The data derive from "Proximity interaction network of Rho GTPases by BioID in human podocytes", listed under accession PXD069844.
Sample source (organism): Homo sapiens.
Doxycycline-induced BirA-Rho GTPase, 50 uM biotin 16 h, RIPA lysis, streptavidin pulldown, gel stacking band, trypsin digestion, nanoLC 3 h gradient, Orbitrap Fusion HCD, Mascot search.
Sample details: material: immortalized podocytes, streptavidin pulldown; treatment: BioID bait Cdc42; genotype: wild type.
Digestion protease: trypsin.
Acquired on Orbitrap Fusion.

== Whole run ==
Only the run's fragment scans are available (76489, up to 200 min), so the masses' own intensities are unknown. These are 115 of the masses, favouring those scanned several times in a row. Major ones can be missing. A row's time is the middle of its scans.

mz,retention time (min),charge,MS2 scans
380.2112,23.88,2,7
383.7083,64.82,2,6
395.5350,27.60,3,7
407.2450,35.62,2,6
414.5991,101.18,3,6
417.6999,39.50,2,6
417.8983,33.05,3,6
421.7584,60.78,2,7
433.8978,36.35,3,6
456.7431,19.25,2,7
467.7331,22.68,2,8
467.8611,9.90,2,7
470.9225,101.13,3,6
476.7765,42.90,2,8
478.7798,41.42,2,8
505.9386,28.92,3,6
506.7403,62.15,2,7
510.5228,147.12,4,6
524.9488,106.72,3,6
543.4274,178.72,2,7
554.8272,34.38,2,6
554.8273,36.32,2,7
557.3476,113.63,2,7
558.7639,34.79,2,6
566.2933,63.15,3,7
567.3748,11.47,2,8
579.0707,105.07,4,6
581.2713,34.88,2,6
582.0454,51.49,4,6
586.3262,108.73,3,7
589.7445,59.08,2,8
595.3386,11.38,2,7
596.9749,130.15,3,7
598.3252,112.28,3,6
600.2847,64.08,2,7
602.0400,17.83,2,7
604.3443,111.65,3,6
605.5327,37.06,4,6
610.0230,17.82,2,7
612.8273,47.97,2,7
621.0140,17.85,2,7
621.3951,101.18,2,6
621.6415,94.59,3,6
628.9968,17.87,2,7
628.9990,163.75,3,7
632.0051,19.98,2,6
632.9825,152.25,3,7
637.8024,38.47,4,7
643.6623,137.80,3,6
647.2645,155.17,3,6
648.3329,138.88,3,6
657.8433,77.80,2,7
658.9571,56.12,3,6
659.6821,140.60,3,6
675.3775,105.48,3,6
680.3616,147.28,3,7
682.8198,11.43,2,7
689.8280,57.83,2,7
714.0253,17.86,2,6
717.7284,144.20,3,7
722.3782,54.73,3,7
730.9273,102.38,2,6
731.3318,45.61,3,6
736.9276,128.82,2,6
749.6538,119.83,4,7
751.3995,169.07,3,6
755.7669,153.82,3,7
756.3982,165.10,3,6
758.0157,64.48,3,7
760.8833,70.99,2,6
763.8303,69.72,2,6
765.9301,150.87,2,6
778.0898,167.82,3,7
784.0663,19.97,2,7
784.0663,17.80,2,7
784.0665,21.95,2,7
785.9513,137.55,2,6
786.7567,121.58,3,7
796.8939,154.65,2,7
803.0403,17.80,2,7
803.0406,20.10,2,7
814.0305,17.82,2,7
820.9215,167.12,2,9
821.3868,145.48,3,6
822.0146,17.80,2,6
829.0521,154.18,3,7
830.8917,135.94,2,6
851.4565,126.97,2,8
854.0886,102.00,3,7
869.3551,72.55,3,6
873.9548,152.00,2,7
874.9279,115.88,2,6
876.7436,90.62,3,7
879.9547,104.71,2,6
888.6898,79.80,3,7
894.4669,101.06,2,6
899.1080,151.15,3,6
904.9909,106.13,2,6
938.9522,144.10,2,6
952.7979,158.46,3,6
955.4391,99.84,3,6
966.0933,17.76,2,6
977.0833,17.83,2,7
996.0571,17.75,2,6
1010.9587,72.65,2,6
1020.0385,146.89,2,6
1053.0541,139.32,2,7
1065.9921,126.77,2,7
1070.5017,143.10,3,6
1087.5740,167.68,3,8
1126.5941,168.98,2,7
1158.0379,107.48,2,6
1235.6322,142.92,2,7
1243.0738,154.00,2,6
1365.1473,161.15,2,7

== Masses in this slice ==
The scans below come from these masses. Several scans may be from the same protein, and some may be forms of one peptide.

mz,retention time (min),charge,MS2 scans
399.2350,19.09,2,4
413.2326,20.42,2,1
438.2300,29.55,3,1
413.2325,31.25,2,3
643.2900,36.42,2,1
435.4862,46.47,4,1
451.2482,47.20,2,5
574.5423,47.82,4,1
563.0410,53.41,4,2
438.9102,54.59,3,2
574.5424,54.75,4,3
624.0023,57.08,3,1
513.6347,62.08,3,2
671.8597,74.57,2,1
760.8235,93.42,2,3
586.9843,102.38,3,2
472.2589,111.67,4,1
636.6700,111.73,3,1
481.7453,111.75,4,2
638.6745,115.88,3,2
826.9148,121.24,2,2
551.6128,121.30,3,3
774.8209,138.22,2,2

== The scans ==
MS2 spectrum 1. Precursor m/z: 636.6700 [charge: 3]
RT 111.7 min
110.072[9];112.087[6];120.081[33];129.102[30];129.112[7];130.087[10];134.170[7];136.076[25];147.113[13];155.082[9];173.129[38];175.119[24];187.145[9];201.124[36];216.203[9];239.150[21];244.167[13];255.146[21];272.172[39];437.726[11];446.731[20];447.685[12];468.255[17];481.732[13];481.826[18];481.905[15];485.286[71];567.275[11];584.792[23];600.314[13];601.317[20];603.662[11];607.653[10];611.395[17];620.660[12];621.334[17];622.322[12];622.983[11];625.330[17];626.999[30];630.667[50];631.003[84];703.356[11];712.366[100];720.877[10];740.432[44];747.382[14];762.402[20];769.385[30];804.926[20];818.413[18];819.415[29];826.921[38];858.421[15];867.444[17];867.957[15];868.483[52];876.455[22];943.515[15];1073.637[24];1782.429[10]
Top candidate: unidentified

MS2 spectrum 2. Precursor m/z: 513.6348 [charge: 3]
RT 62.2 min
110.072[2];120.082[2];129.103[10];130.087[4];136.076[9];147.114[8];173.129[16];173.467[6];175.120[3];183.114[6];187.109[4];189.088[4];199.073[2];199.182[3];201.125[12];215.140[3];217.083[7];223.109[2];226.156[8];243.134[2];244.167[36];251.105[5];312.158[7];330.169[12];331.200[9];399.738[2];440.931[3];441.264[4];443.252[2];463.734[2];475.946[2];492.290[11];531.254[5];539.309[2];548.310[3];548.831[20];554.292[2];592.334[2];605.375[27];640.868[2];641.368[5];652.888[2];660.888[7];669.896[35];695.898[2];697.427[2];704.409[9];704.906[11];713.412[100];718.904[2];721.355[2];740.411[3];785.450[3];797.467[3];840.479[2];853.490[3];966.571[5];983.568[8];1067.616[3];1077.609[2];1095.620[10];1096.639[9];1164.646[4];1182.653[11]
Top candidate: ISELIK(cm)RPNVSPK (prob. 0.75)
Assignments:
| m/z | ion |
|---|---|
| 129.103 | y1-18 |
| 130.087 | y1-17 |
| 147.114 | y1 |
| 173.129 | a2 |
| 183.114 | b2-18 |
| 187.109 | VS internal |
| 189.088 | SE-28 internal |
| 199.073 | SE-18 internal |
| 201.125 | b2 |
| 215.140 | EL-28 internal |
| 217.083 | SE internal |
| 226.156 | y2-18 |
| 243.134 | EL internal |
| 244.167 | y2 |
| 312.158 | b3-18 |
| 330.169 | b3 |
| 331.200 | y3 |
| 441.264 | b7-17^2 |
| 443.252 | b4 |
| 475.946 | y12^3 |
| 492.290 | y8^2 |
| 548.831 | y9^2 |
| 605.375 | y10^2 |
| 641.368 | y6 |
| 660.888 | y11-18^2 |
| 669.896 | y11^2 |
| 704.409 | y12-18^2 |
| 704.906 | y12-18^2 13C |
| 713.412 | y12^2 |
| 797.467 | y7 |
| 983.568 | y8 |

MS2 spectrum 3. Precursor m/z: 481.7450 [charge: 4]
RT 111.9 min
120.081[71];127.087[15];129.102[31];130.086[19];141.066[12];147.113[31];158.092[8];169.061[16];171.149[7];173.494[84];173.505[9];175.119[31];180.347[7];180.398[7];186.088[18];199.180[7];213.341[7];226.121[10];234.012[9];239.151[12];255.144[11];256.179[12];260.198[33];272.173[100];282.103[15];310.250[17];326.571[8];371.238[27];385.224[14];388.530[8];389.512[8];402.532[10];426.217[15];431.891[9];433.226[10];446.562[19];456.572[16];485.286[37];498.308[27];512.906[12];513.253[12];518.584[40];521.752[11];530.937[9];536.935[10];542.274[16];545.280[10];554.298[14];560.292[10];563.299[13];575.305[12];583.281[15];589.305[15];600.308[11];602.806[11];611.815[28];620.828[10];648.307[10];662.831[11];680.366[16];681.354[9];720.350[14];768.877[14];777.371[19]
Top candidate: VRELLEQISAFDNVPR with a calcium ion in place of two protons (+37.947 Da); the site is not settled (prob. 0.90)
Assignments:
| m/z | ion |
|---|---|
| 120.081 | b2-17^2 |
| 158.092 | y1-17 |
| 175.119 | y1 |
| 239.151 | b2-17 |
| 255.144 | y2-17 |
| 256.179 | b2 |
| 272.173 | y2 |
| 371.238 | y3 |
| 385.224 | b3 |
| 485.286 | y4 |
| 498.308 | b4 |
| 545.280 | b9-17^2 |
| 583.281 | y5-17 |
| 589.305 | b10^2 |
| 600.308 | y5 |
| 662.831 | b11^2 |
| 720.350 | b12^2 |
| 777.371 | b13^2 |

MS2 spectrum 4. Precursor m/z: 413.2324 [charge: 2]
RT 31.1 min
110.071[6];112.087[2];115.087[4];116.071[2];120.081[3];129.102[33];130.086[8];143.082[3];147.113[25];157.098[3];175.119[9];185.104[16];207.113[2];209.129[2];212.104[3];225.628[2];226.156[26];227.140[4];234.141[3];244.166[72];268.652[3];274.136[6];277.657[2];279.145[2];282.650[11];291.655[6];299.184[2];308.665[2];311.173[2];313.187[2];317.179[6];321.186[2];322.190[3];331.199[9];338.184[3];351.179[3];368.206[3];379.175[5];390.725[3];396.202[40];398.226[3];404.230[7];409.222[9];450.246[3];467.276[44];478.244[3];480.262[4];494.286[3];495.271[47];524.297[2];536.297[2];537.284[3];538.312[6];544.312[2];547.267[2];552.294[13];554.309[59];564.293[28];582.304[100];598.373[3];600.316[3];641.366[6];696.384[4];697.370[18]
Top candidate: (fo)-RPNVSPK (prob. 0.90)
Assignments:
| m/z | ion |
|---|---|
| 112.087 | imm R-17 |
| 129.102 | y1-18 |
| 130.086 | y1-17 |
| 147.113 | y1 |
| 185.104 | b1 |
| 212.104 | PN internal |
| 226.156 | y2-18 |
| 227.140 | y2-17 |
| 244.166 | y2 |
| 282.650 | b5-18^2 |
| 291.655 | b5^2 |
| 311.173 | PNV internal |
| 313.187 | y3-18 |
| 321.186 | y6^2 |
| 331.199 | y3 |
| 368.206 | a3 |
| 379.175 | b3-17 |
| 396.202 | b3 |
| 404.230 | prec-18^2 |
| 467.276 | a4 |
| 478.244 | b4-17 |
| 495.271 | b4 |
| 544.312 | y5 |
| 554.309 | a5 |
| 564.293 | b5-18 |
| 582.304 | b5 |
| 641.366 | y6 |

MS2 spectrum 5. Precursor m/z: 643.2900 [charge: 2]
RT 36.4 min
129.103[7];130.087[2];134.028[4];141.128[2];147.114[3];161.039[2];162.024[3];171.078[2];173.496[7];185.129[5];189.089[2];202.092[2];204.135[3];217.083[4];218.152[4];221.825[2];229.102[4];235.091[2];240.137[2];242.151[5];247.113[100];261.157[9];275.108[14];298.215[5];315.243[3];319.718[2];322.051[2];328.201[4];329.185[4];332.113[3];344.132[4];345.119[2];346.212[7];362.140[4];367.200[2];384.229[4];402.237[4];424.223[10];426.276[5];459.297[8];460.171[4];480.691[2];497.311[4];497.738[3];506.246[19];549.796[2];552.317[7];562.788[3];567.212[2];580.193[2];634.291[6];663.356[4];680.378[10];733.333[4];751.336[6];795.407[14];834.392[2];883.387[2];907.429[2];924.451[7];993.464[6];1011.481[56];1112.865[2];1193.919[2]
Top candidate: C(cm)ISEDQKYGGK (prob. 0.99)
Assignments:
| m/z | ion |
|---|---|
| 129.103 | y1-18 |
| 130.087 | y1-17 |
| 134.028 | a1 |
| 147.114 | y1 |
| 189.089 | SE-28 internal |
| 204.135 | y2 |
| 217.083 | SE internal |
| 247.113 | a2 |
| 261.157 | y3 |
| 275.108 | b2 |
| 332.113 | SED internal |
| 344.132 | b3-18 |
| 362.140 | b3 |
| 424.223 | y4 |
| 460.171 | SEDQ internal |
| 506.246 | y9^2 |
| 552.317 | y5 |
| 562.788 | y10^2 |
| 634.291 | prec-18^2 |
| 663.356 | y6-17 |
| 680.378 | y6 |
| 795.407 | y7 |
| 907.429 | y8-17 |
| 924.451 | y8 |
| 993.464 | y9-18 |
| 1011.481 | y9 |

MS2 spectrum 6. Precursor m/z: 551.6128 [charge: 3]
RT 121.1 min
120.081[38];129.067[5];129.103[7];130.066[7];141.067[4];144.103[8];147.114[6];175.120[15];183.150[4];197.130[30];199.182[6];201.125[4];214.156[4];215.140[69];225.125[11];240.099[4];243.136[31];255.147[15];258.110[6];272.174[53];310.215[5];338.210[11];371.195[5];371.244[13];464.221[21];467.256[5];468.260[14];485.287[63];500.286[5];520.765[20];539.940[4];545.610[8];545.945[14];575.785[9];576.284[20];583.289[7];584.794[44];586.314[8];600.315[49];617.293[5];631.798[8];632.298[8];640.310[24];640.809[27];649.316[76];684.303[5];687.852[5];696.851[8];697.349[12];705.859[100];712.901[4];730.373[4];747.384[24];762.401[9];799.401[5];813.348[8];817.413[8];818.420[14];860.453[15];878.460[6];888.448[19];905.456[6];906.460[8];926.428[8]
Top candidate: no peptide assigned

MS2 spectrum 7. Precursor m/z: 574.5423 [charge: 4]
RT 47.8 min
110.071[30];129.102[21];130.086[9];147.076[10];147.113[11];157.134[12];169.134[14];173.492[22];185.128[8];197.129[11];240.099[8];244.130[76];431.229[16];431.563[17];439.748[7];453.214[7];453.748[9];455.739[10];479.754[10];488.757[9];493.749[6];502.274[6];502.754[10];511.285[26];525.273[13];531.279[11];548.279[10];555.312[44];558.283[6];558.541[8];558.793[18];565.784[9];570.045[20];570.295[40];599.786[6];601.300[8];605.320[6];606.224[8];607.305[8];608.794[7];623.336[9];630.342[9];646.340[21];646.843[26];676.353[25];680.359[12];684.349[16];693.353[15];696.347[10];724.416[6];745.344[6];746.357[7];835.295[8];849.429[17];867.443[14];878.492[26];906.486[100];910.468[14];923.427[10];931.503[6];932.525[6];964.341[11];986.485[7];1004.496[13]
Top candidate: EQDQRPLHPVANPHAEIS(fo)TK (prob. 0.25); else EQDQRPLHPVANPHAEIST(fo)K (prob. 0.10)
The site of the modification is ambiguous.
Assignments, assuming the first:
| m/z | ion |
|---|---|
| 110.071 | imm H |
| 129.102 | y1-18 |
| 130.086 | y1-17 |
| 147.113 | y1 |
| 240.099 | b2-18 |
| 431.229 | y12^3 |
| 431.563 | y12^3 13C |
| 455.739 | y8^2 |
| 493.749 | b8-18^2 |
| 502.754 | b8^2 |
| 548.279 | y10^2 |
| 570.045 | prec-18^4 |
| 570.295 | prec-17^4 |
| 605.320 | y5 |
| 607.305 | b16^3 |
| 646.340 | y12^2 |
| 646.843 | y12^2 13C |
| 676.353 | y6 |
| 684.349 | b12-18^2 |
| 693.353 | b12^2 |
| 849.429 | b7-18 |
| 867.443 | b7 |
| 910.468 | y8 |
| 986.485 | b8-18 |
| 1004.496 | b8 |

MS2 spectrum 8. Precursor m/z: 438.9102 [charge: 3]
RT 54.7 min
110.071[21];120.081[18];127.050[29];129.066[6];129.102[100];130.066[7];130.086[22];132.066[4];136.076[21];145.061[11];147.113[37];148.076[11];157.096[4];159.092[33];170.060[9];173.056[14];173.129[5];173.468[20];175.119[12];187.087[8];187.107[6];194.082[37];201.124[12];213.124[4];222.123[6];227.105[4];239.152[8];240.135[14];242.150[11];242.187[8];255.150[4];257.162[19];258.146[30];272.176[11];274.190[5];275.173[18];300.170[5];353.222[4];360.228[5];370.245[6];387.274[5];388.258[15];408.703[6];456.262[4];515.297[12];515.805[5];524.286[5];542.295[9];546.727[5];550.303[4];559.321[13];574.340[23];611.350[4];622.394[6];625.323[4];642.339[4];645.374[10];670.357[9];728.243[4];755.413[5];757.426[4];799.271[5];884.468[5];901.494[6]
Top candidate: GDIKQQAWIQK (prob. 0.99)
Assignments:
| m/z | ion |
|---|---|
| 129.102 | y1-18 |
| 130.086 | y1-17 |
| 145.061 | a2 |
| 147.113 | y1 |
| 159.092 | imm W |
| 173.056 | b2 |
| 257.162 | y2-18 |
| 258.146 | a3 |
| 275.173 | y2 |
| 370.245 | y3-18 |
| 388.258 | y3 |
| 456.262 | KQQA internal |
| 515.297 | y8^2 |
| 524.286 | b5-18 |
| 542.295 | b5 |
| 574.340 | y4 |
| 645.374 | y5 |
| 670.357 | b6 |
| 884.468 | y7-17 |
| 901.494 | y7 |

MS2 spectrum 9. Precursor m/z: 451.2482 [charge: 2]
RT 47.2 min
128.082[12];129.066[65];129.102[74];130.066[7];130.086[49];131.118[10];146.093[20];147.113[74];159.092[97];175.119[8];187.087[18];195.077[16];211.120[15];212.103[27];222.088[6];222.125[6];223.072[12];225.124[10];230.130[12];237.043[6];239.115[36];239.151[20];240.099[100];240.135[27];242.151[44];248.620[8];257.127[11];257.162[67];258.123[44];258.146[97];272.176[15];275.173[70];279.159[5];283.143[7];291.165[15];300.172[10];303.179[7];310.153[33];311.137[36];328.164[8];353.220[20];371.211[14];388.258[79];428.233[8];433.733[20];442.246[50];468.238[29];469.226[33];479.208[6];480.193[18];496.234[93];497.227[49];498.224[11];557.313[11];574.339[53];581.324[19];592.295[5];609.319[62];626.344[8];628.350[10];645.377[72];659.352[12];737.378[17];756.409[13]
Compared with scan 8, the neutral mass is about 413.23 Da lighter. Shared peaks include scan 8's y1, y2, y3, y4 and y5. Moved by the same mass: scan 8's b6 to 257.127 (b2 here).
Top candidate: QQAWIQK (prob. 0.99)
Assignments:
| m/z | ion |
|---|---|
| 129.102 | y1-18 |
| 130.086 | y1-17 |
| 147.113 | y1 |
| 159.092 | imm W |
| 230.130 | AW-28 internal |
| 239.115 | b2-18 |
| 240.099 | b2-17 |
| 242.151 | IQ internal |
| 257.127 | b2 |
| 257.162 | y2-18 |
| 258.123 | AW internal |
| 258.146 | y2-17 |
| 275.173 | y2 |
| 279.159 | y4-17^2 |
| 300.172 | a3 |
| 310.153 | b3-18 |
| 311.137 | b3-17 |
| 328.164 | b3 |
| 371.211 | AWI internal |
| 388.258 | y3 |
| 428.233 | WIQ internal |
| 442.246 | prec-18^2 |
| 496.234 | b4-18 |
| 557.313 | y4-17 |
| 574.339 | y4 |
| 609.319 | b5-18 |
| 628.350 | y5-17 |
| 645.377 | y5 |
| 737.378 | b6-18 |
| 756.409 | y6-17 |

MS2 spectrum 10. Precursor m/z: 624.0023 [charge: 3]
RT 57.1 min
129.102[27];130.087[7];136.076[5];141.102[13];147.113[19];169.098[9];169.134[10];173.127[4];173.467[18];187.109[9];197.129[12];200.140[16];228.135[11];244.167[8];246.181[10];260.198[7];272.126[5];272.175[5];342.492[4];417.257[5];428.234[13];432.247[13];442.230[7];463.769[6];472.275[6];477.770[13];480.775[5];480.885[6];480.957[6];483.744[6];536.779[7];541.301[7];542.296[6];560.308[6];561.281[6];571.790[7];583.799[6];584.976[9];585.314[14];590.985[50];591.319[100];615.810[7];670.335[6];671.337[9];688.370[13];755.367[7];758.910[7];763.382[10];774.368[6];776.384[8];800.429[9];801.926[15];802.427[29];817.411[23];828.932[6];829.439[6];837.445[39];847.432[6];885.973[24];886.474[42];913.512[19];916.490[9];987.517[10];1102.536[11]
Top candidate: VPASK(cm)VKDAVEQQGEVK (prob. 0.55); else VPASKVK(cm)DAVEQQGEVK (prob. 0.15)
The site of the modification is ambiguous.
Assignments, assuming the first:
| m/z | ion |
|---|---|
| 129.102 | y1-18 |
| 130.087 | y1-17 |
| 147.113 | y1 |
| 169.134 | a2 |
| 197.129 | b2 |
| 246.181 | y2 |
| 432.247 | y4 |
| 442.230 | PASK(cm) internal |
| 477.770 | b9^2 |
| 541.301 | b5 |
| 542.296 | y5-18 |
| 560.308 | y5 |
| 590.985 | y16^3 |
| 591.319 | y16^3 13C |
| 671.337 | y6-17 |
| 688.370 | y6 |
| 801.926 | y14^2 |
| 802.427 | y14^2 13C |
| 817.411 | y7 |
| 828.932 | y15-17^2 |
| 829.439 | y15-17^2 13C |
| 837.445 | y15^2 |
| 885.973 | y16^2 |
| 886.474 | y16^2 13C |
| 916.490 | y8 |
| 987.517 | y9 |
| 1102.536 | y10 |

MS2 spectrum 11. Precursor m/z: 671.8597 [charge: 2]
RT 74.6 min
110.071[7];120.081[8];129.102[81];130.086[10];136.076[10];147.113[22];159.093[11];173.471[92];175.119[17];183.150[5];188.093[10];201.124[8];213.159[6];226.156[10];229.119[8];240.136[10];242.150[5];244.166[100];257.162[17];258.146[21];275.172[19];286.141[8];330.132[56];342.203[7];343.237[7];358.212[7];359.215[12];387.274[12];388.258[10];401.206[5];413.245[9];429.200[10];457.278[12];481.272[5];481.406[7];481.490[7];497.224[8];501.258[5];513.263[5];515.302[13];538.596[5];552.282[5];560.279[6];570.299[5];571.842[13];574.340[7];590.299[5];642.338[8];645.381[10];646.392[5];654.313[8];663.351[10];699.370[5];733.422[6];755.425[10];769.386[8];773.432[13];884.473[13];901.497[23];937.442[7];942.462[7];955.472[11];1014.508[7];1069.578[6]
Top candidate: no peptide assigned

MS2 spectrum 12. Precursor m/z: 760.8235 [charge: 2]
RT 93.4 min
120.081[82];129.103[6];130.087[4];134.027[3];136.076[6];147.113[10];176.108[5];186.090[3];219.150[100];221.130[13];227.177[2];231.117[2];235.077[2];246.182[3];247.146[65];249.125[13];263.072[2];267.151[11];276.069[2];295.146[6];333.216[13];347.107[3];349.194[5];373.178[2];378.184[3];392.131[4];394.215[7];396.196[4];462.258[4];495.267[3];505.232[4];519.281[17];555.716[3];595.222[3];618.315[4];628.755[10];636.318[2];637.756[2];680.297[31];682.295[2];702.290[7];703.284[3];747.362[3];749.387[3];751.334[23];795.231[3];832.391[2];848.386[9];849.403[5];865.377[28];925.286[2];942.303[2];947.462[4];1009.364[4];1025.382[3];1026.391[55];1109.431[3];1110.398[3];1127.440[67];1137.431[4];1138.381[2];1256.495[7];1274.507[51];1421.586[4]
Top candidate: VFFTC(cm)NAC(cm)GESVK (prob. 0.99)
Assignments:
| m/z | ion |
|---|---|
| 120.081 | imm F |
| 129.103 | y1-18 |
| 130.087 | y1-17 |
| 147.113 | y1 |
| 186.090 | NA internal |
| 219.150 | a2 |
| 221.130 | FT-28 internal |
| 235.077 | TC(cm)-28 internal |
| 246.182 | y2 |
| 247.146 | b2 |
| 249.125 | FT internal |
| 263.072 | TC(cm) internal |
| 267.151 | FF-28 internal |
| 276.069 | C(cm)N internal |
| 295.146 | FF internal |
| 333.216 | y3 |
| 378.184 | FFT-18 internal |
| 394.215 | b3 |
| 396.196 | FFT internal |
| 462.258 | y4 |
| 495.267 | b4 |
| 519.281 | y5 |
| 555.716 | y10-17^2 |
| 628.755 | y11-18^2 |
| 637.756 | y11^2 |
| 680.297 | y6 |
| 702.290 | y12-18^2 |
| 751.334 | y7 |
| 865.377 | y8 |
| 1009.364 | y9-17 |
| 1026.391 | y9 |
| 1109.431 | y10-18 |
| 1127.440 | y10 |
| 1256.495 | y11-18 |
| 1274.507 | y11 |
| 1421.586 | y12 |

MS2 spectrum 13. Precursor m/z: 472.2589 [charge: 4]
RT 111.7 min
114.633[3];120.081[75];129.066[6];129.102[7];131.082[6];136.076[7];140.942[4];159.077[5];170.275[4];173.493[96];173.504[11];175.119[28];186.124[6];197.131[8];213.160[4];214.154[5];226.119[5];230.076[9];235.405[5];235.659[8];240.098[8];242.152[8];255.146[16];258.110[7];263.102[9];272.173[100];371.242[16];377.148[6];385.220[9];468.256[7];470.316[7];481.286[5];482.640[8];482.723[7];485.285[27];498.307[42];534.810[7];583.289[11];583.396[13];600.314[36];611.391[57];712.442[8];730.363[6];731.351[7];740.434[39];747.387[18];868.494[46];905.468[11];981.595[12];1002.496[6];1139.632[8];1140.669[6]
Against scan 3, the neutral mass is about 37.94 Da lighter. Recurring here: scan 3's b3, b4, y1, y2, y3, y4 and y5.
Top candidate: VRELLEQISAFDNVPR (prob. 0.99)
Assignments:
| m/z | ion |
|---|---|
| 120.081 | b2-17^2 |
| 131.082 | SA-28 internal |
| 159.077 | SA internal |
| 175.119 | y1 |
| 186.124 | y3^2 |
| 197.131 | VP internal |
| 214.154 | QI-28 internal |
| 230.076 | DN internal |
| 240.098 | EQ-18 internal |
| 242.152 | QI internal |
| 255.146 | y2-17 |
| 258.110 | EQ internal |
| 263.102 | FD internal |
| 272.173 | y2 |
| 371.242 | y3 |
| 377.148 | FDN internal |
| 385.220 | b3 |
| 468.256 | y4-17 |
| 481.286 | b4-17 |
| 485.285 | y4 |
| 498.307 | b4 |
| 534.810 | b9^2 |
| 583.289 | y5-17 |
| 583.396 | a5 |
| 600.314 | y5 |
| 611.391 | b5 |
| 712.442 | a6 |
| 730.363 | y6-17 |
| 740.434 | b6 |
| 747.387 | y6 |
| 868.494 | b7 |

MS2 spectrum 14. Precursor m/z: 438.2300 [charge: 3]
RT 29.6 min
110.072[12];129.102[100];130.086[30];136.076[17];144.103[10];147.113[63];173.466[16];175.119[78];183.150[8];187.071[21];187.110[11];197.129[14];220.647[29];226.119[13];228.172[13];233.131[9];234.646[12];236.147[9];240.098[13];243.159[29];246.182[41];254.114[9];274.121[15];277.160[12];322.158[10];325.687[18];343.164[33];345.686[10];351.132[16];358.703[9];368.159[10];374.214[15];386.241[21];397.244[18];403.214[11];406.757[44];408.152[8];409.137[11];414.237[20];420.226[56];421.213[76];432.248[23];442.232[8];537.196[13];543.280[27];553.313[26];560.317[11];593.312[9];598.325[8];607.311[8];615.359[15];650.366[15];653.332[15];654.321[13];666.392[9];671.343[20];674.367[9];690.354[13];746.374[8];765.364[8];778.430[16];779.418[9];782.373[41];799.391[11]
Top candidate: VKDAVEQ(-nh3)QGEVK (prob. 0.55); else VKDAVEQQ(-nh3)GEVK (prob. 0.20)
The site of the modification is ambiguous.
Assignments, assuming the first:
| m/z | ion |
|---|---|
| 129.102 | y1-18 |
| 130.086 | y1-17 |
| 147.113 | y1 |
| 228.172 | b2 |
| 246.182 | y2 |
| 386.241 | a4 |
| 414.237 | b4 |
| 432.248 | y4 |
| 543.280 | y5-17 |
| 607.311 | y11^2 |
| 653.332 | y6-18 |
| 671.343 | y6 |
| 782.373 | y7-18 |

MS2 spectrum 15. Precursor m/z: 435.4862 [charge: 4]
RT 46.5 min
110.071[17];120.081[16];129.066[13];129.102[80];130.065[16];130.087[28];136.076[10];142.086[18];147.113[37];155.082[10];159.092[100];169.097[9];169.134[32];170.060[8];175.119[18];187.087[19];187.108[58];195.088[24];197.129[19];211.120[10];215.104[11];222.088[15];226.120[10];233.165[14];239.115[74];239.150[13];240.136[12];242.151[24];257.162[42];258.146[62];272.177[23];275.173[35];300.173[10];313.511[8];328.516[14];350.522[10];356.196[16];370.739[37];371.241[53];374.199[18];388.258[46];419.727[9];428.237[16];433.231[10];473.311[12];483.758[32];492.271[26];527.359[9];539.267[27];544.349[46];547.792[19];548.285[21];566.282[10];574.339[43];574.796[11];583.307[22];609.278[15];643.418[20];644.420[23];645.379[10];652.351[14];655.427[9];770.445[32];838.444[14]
Relative to scan 8, the neutral mass is about 424.21 Da heavier. Shared peaks include that scan's y1, y2, y3, y4 and y5.
Top candidate: THKGDIK(cm)QQAWIQK (prob. 0.70)
Assignments:
| m/z | ion |
|---|---|
| 110.071 | imm H |
| 129.102 | y1-18 |
| 130.087 | y1-17 |
| 147.113 | y1 |
| 159.092 | imm W |
| 211.120 | a2 |
| 239.115 | b2 |
| 257.162 | y2-18 |
| 258.146 | y2-17 |
| 275.173 | y2 |
| 388.258 | y3 |
| 419.727 | b7^2 |
| 483.758 | b8^2 |
| 539.267 | b5 |
| 547.792 | b9^2 |
| 574.339 | y4 |
| 574.796 | b10-17^2 |
| 583.307 | b10^2 |
| 645.379 | y5 |
| 652.351 | b6 |
| 838.444 | b7 |

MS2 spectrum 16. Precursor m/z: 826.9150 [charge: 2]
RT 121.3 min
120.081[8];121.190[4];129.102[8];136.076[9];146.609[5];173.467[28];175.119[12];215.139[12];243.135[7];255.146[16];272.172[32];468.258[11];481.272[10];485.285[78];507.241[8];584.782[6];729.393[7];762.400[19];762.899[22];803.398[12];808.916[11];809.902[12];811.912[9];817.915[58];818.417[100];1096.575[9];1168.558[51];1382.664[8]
Relative to scan 13, this peptide measures about 233.19 Da lighter. Shared peaks include scan 13's y1, y2 and y4. Shifted by that mass: scan 13's b6 to 507.241 (b4 here).
Top candidate: ELLEQISAFDNVPR, carrying a sodium ion in place of a proton (+21.982 Da) at an undetermined site (prob. 0.90)
Assignments:
| m/z | ion |
|---|---|
| 120.081 | imm F |
| 175.119 | y1 |
| 215.139 | a2 |
| 243.135 | b2 |
| 255.146 | y2-17 |
| 272.172 | y2 |
| 468.258 | y4-17 |
| 485.285 | y4 |
| 507.241 | b4 |
| 762.400 | y13^2 |
| 762.899 | y13^2 13C |
| 817.915 | prec-18^2 |
| 818.417 | y7 |
| 1168.558 | b10 |

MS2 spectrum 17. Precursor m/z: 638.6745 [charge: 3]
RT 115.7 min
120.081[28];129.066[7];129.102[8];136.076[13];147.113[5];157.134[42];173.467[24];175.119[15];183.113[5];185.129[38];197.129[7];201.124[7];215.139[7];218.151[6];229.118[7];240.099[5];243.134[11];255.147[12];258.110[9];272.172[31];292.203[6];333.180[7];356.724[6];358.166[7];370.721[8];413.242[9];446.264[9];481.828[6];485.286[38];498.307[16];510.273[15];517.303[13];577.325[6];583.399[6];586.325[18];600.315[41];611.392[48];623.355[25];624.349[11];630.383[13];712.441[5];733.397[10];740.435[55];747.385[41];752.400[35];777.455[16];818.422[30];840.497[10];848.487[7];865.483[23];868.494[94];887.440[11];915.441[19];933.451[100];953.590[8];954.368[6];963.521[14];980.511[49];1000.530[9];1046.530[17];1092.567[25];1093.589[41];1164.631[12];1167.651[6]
Compared with scan 13, the neutral mass is about 28.00 Da heavier. Shared peaks include scan 13's b5, b6, b7, y1, y2, y4, y5 and y6.
Top candidate: VRELLEQIS(fo)AFDNVPR (prob. 0.90)
Assignments:
| m/z | ion |
|---|---|
| 120.081 | b2-17^2 |
| 175.119 | y1 |
| 197.129 | VP internal |
| 201.124 | IS(fo)-28 internal |
| 215.139 | EL-28 internal |
| 229.118 | IS(fo) internal |
| 240.099 | EQ-18 internal |
| 243.134 | EL internal |
| 255.147 | y2-17 |
| 258.110 | EQ internal |
| 272.172 | y2 |
| 370.721 | b6^2 |
| 485.286 | y4 |
| 498.307 | b4 |
| 583.399 | a5 |
| 600.315 | y5 |
| 611.392 | b5 |
| 712.441 | a6 |
| 740.435 | b6 |
| 747.385 | y6 |
| 818.422 | y7 |
| 840.497 | a7 |
| 868.494 | b7 |
| 915.441 | y8-18 |
| 933.451 | y8 |
| 1046.530 | y9 |
| 1167.651 | b10 |

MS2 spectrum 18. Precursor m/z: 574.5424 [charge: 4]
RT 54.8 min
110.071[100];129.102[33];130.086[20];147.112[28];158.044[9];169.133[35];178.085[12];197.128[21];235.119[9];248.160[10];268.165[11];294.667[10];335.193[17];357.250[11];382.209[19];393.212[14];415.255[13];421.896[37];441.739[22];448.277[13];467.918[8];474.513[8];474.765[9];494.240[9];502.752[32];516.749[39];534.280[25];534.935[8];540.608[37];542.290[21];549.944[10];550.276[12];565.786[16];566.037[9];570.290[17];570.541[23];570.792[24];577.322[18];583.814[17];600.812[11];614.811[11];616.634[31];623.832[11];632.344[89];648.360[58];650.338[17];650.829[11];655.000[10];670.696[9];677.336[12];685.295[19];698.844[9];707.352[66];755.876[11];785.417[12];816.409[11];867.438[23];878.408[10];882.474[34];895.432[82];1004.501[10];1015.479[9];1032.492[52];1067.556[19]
Top candidate: (fo)-EQDQRPLHPVANPHAEISTK (prob. 0.90)
Assignments:
| m/z | ion |
|---|---|
| 110.071 | imm H |
| 129.102 | y1-18 |
| 130.086 | y1-17 |
| 147.112 | y1 |
| 158.044 | b1 |
| 169.133 | PV-28 internal |
| 197.128 | PV internal |
| 235.119 | HP internal |
| 248.160 | y2 |
| 268.165 | PVA internal |
| 335.193 | y3 |
| 382.209 | PVAN internal |
| 393.212 | y7^2 |
| 421.896 | y12^3 |
| 441.739 | y8^2 |
| 448.277 | y4 |
| 474.513 | y17^4 |
| 474.765 | y17^4 13C |
| 516.749 | b8^2 |
| 534.280 | y10^2 |
| 549.944 | b14^3 |
| 550.276 | b14^3 13C |
| 570.290 | prec-17^4 |
| 570.541 | prec-17^4 13C |
| 570.792 | prec-17^4 13C2 |
| 577.322 | y5 |
| 583.814 | y11^2 |
| 614.811 | b10^2 |
| 616.634 | b16^3 |
| 623.832 | y12-17^2 |
| 632.344 | y12^2 |
| 648.360 | y6 |
| 670.696 | y18^3 |
| 685.295 | b5 |
| 698.844 | b12-17^2 |
| 707.352 | b12^2 |
| 755.876 | b13^2 |
| 785.417 | y7 |
| 867.438 | a7 |
| 878.408 | b7-17 |
| 882.474 | y8 |
| 895.432 | b7 |
| 1004.501 | a8 |
| 1032.492 | b8 |
| 1067.556 | y10 |

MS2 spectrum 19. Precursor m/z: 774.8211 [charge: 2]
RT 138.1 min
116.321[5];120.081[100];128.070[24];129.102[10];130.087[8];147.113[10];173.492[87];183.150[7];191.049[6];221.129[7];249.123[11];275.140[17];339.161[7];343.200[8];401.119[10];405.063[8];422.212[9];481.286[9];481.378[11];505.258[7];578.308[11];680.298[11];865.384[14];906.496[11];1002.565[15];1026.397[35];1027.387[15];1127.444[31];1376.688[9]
Compared with scan 12, the neutral mass is about 28.00 Da heavier. The peaks in common include scan 12's y1, y6, y8, y9 and y10. Shifted by that mass: scan 12's b2 to 275.140, b3 to 422.212.
Top candidate: (fo)-VFFTC(cm)NAC(cm)GESVK (prob. 0.85)
Assignments:
| m/z | ion |
|---|---|
| 120.081 | imm F |
| 128.070 | b1 |
| 129.102 | y1-18 |
| 130.087 | y1-17 |
| 147.113 | y1 |
| 275.140 | b2 |
| 422.212 | b3 |
| 505.258 | b4-18 |
| 680.298 | y6 |
| 865.384 | y8 |
| 1026.397 | y9 |
| 1127.444 | y10 |

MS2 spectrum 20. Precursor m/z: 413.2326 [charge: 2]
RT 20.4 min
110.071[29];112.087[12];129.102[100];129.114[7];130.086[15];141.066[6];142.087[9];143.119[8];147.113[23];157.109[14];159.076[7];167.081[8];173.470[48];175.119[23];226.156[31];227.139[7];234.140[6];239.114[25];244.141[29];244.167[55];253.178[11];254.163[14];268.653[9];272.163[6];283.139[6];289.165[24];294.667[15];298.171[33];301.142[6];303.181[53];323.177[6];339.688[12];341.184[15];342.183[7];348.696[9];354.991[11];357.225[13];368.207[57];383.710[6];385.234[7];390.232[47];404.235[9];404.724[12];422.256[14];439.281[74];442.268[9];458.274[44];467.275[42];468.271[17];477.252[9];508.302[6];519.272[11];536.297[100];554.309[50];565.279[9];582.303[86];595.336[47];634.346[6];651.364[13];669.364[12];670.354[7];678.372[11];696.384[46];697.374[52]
The same precursor as scan 4, but 11 min earlier. A modification may sit on another residue here, which would move the fragments between the two sites. Recurring here: that scan's b5, y1 and y2.
Top candidate: RPNVS(fo)PK (prob. 0.90)
Assignments:
| m/z | ion |
|---|---|
| 112.087 | imm R-17 |
| 129.102 | y1-18 |
| 129.114 | a1 |
| 130.086 | y1-17 |
| 147.113 | y1 |
| 226.156 | y2-18 |
| 227.139 | y2-17 |
| 234.140 | b4^2 |
| 244.167 | y2 |
| 254.163 | b2 |
| 283.139 | b5-17^2 |
| 341.184 | y3-18 |
| 368.207 | b3 |
| 404.235 | prec-18^2 |
| 404.724 | prec-17^2 |
| 439.281 | a4 |
| 467.275 | b4 |
| 554.309 | a5 |
| 565.279 | b5-17 |
| 582.303 | b5 |
| 669.364 | y6 |

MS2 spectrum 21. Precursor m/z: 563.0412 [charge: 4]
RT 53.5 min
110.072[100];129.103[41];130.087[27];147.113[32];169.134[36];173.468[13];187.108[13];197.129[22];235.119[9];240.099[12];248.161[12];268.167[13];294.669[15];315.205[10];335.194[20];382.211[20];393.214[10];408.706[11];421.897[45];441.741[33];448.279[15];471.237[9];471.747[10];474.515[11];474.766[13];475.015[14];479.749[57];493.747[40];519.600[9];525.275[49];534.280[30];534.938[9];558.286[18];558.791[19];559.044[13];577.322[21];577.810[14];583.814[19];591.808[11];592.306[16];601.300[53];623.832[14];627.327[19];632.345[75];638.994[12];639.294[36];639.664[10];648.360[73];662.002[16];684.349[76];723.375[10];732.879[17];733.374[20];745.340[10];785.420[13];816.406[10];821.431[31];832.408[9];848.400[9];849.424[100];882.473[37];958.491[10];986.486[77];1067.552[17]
Relative to scan 18, the neutral mass is about 46.00 Da lighter. Shared peaks include that scan's y8, y8^2, y10, y10^2, y11^2, y12^2, y12^3 and y17^4. Moved by the same mass, divided by the ion's charge: scan 18's b5 to 639.294, b7 to 849.424, b8 to 986.486, b8^2 to 493.747, b10^2 to 591.808.
Top candidate: EQD(-h2o)QRPLHPVANPHAEISTK (prob. 0.80)
Assignments:
| m/z | ion |
|---|---|
| 110.072 | imm H |
| 129.103 | y1-18 |
| 130.087 | y1-17 |
| 147.113 | y1 |
| 169.134 | PV-28 internal |
| 197.129 | PV internal |
| 235.119 | HP internal |
| 240.099 | b2-18 |
| 248.161 | y2 |
| 268.167 | PVA internal |
| 335.194 | y3 |
| 382.211 | PVAN internal |
| 393.214 | y7^2 |
| 421.897 | y12^3 |
| 441.741 | y8^2 |
| 448.279 | y4 |
| 474.515 | y17^4 |
| 474.766 | y17^4 13C |
| 475.015 | y17^4 13C2 |
| 493.747 | b8^2 |
| 525.275 | y10-18^2 |
| 534.280 | y10^2 |
| 558.286 | b15^3 |
| 558.791 | prec-17^4 |
| 559.044 | prec-17^4 13C |
| 577.322 | y5 |
| 583.814 | y11^2 |
| 591.808 | b10^2 |
| 601.300 | b16^3 |
| 623.832 | y12-17^2 |
| 627.327 | b11^2 |
| 632.345 | y12^2 |
| 638.994 | b17^3 |
| 639.294 | b5 |
| 648.360 | y6 |
| 684.349 | b12^2 |
| 732.879 | b13^2 |
| 733.374 | b13^2 13C |
| 785.420 | y7 |
| 821.431 | a7 |
| 849.424 | b7 |
| 882.473 | y8 |
| 958.491 | a8 |
| 986.486 | b8 |
| 1067.552 | y10 |

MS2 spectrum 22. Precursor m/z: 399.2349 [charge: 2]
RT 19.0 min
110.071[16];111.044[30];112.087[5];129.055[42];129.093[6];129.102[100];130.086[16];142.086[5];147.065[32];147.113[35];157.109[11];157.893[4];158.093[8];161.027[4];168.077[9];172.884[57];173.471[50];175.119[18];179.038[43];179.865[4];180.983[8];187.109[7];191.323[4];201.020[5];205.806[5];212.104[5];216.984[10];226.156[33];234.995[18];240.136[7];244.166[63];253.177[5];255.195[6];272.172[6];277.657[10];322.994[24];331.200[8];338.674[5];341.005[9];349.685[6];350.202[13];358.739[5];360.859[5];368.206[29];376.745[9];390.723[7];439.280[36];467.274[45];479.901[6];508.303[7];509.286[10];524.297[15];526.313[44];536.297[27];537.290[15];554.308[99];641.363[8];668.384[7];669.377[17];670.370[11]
Compared with scan 4, this peptide measures about 28.00 Da lighter. The peaks in common include that scan's y1, y2, y3 and y6. Shifted by that mass, divided by the ion's charge: that scan's b3 to 368.206, b4 to 467.274, b5 to 554.308, b5^2 to 277.657.
Top candidate: RPNVSPK (prob. 0.99)
Assignments:
| m/z | ion |
|---|---|
| 112.087 | imm R-17 |
| 129.102 | y1-18 |
| 130.086 | y1-17 |
| 147.113 | y1 |
| 226.156 | y2-18 |
| 244.166 | y2 |
| 277.657 | b5^2 |
| 331.200 | y3 |
| 368.206 | b3 |
| 390.723 | prec-17^2 |
| 439.280 | a4 |
| 467.274 | b4 |
| 526.313 | a5 |
| 536.297 | b5-18 |
| 554.308 | b5 |
| 641.363 | y6 |

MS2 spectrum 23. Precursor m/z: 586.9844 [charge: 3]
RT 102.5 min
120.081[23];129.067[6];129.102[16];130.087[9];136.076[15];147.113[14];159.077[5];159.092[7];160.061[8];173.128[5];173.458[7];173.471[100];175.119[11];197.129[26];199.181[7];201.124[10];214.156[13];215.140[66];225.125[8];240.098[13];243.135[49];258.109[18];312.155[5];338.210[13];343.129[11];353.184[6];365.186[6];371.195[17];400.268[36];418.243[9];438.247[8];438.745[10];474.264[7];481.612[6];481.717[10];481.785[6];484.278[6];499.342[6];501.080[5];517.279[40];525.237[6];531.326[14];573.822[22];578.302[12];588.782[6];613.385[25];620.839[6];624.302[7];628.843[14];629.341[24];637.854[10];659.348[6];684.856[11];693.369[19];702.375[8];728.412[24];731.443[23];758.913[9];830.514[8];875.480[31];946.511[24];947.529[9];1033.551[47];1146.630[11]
Top candidate: ELLEQISAFDNVPRK (prob. 0.99)
Assignments:
| m/z | ion |
|---|---|
| 120.081 | imm F |
| 129.102 | y1-18 |
| 130.087 | y1-17 |
| 147.113 | y1 |
| 159.077 | SA internal |
| 173.128 | IS-28 internal |
| 197.129 | VP internal |
| 201.124 | IS internal |
| 215.140 | a2 |
| 225.125 | b2-18 |
| 240.098 | EQ-18 internal |
| 243.135 | b2 |
| 258.109 | EQ internal |
| 338.210 | b3-18 |
| 353.184 | LEQ-18 internal |
| 371.195 | LEQ internal |
| 400.268 | y3 |
| 438.247 | y7^2 |
| 484.278 | LLEQ internal |
| 499.342 | y4 |
| 517.279 | y9^2 |
| 573.822 | y10^2 |
| 613.385 | y5 |
| 628.843 | y11-18^2 |
| 629.341 | y11-17^2 |
| 637.854 | y11^2 |
| 693.369 | y12-18^2 |
| 702.375 | y12^2 |
| 728.412 | y6 |
| 758.913 | y13^2 |
| 875.480 | y7 |
| 946.511 | y8 |
| 1033.551 | y9 |
| 1146.630 | y10 |

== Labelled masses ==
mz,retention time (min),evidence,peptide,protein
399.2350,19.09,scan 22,RPNVSPK,LYAR
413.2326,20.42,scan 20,RPNVS(fo)PK,LYAR
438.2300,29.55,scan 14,VKDAVEQ(-nh3)QGEVK (uncertain),"LYAR, if the peptide is right"
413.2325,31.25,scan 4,(fo)-RPNVSPK,LYAR
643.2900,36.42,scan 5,C(cm)ISEDQKYGGK,LYAR
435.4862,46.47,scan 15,THKGDIK(cm)QQAWIQK (uncertain),"LYAR, if the peptide is right"
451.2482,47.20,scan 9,QQAWIQK,LYAR
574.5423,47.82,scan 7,EQDQRPLHPVANPHAEIS(fo)TK (only a guess),"LYAR, if the peptide is right"
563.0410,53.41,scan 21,EQD(-h2o)QRPLHPVANPHAEISTK (uncertain),"LYAR, if the peptide is right"
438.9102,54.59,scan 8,GDIKQQAWIQK,LYAR
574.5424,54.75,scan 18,(fo)-EQDQRPLHPVANPHAEISTK,LYAR
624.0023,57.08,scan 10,VPASK(cm)VKDAVEQQGEVK (uncertain),"LYAR, if the peptide is right"
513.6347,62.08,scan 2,ISELIK(cm)RPNVSPK (uncertain),"LYAR, if the peptide is right"
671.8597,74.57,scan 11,unassigned,-
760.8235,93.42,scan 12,VFFTC(cm)NAC(cm)GESVK,LYAR
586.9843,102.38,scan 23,ELLEQISAFDNVPRK,LYAR
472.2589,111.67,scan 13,VRELLEQISAFDNVPR,LYAR
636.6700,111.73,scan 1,unassigned,-
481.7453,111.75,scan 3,"VRELLEQISAFDNVPR, carrying a calcium ion in place of two protons (+37.947 Da) at an undetermined site",LYAR
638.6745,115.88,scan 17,VRELLEQIS(fo)AFDNVPR,LYAR
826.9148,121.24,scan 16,"ELLEQISAFDNVPR and a sodium ion in place of a proton (+21.982 Da), position not fixed by the fragments",LYAR
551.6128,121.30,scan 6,unassigned,-
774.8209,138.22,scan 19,(fo)-VFFTC(cm)NAC(cm)GESVK,LYAR

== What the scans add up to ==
- Scans 3, 4, 5, 8, 9, 12, 13, 16, 17, 18, 19, 20, 22 and 23: 9 peptides of Cell growth-regulating nucleolar protein (LYAR, Q9NX58). These scans cover residues 2-14, 51-61, 70-80, 87-110 and 149-168 of its 379 residues. Scans 2, 7, 10, 14, 15 and 21 may belong here too.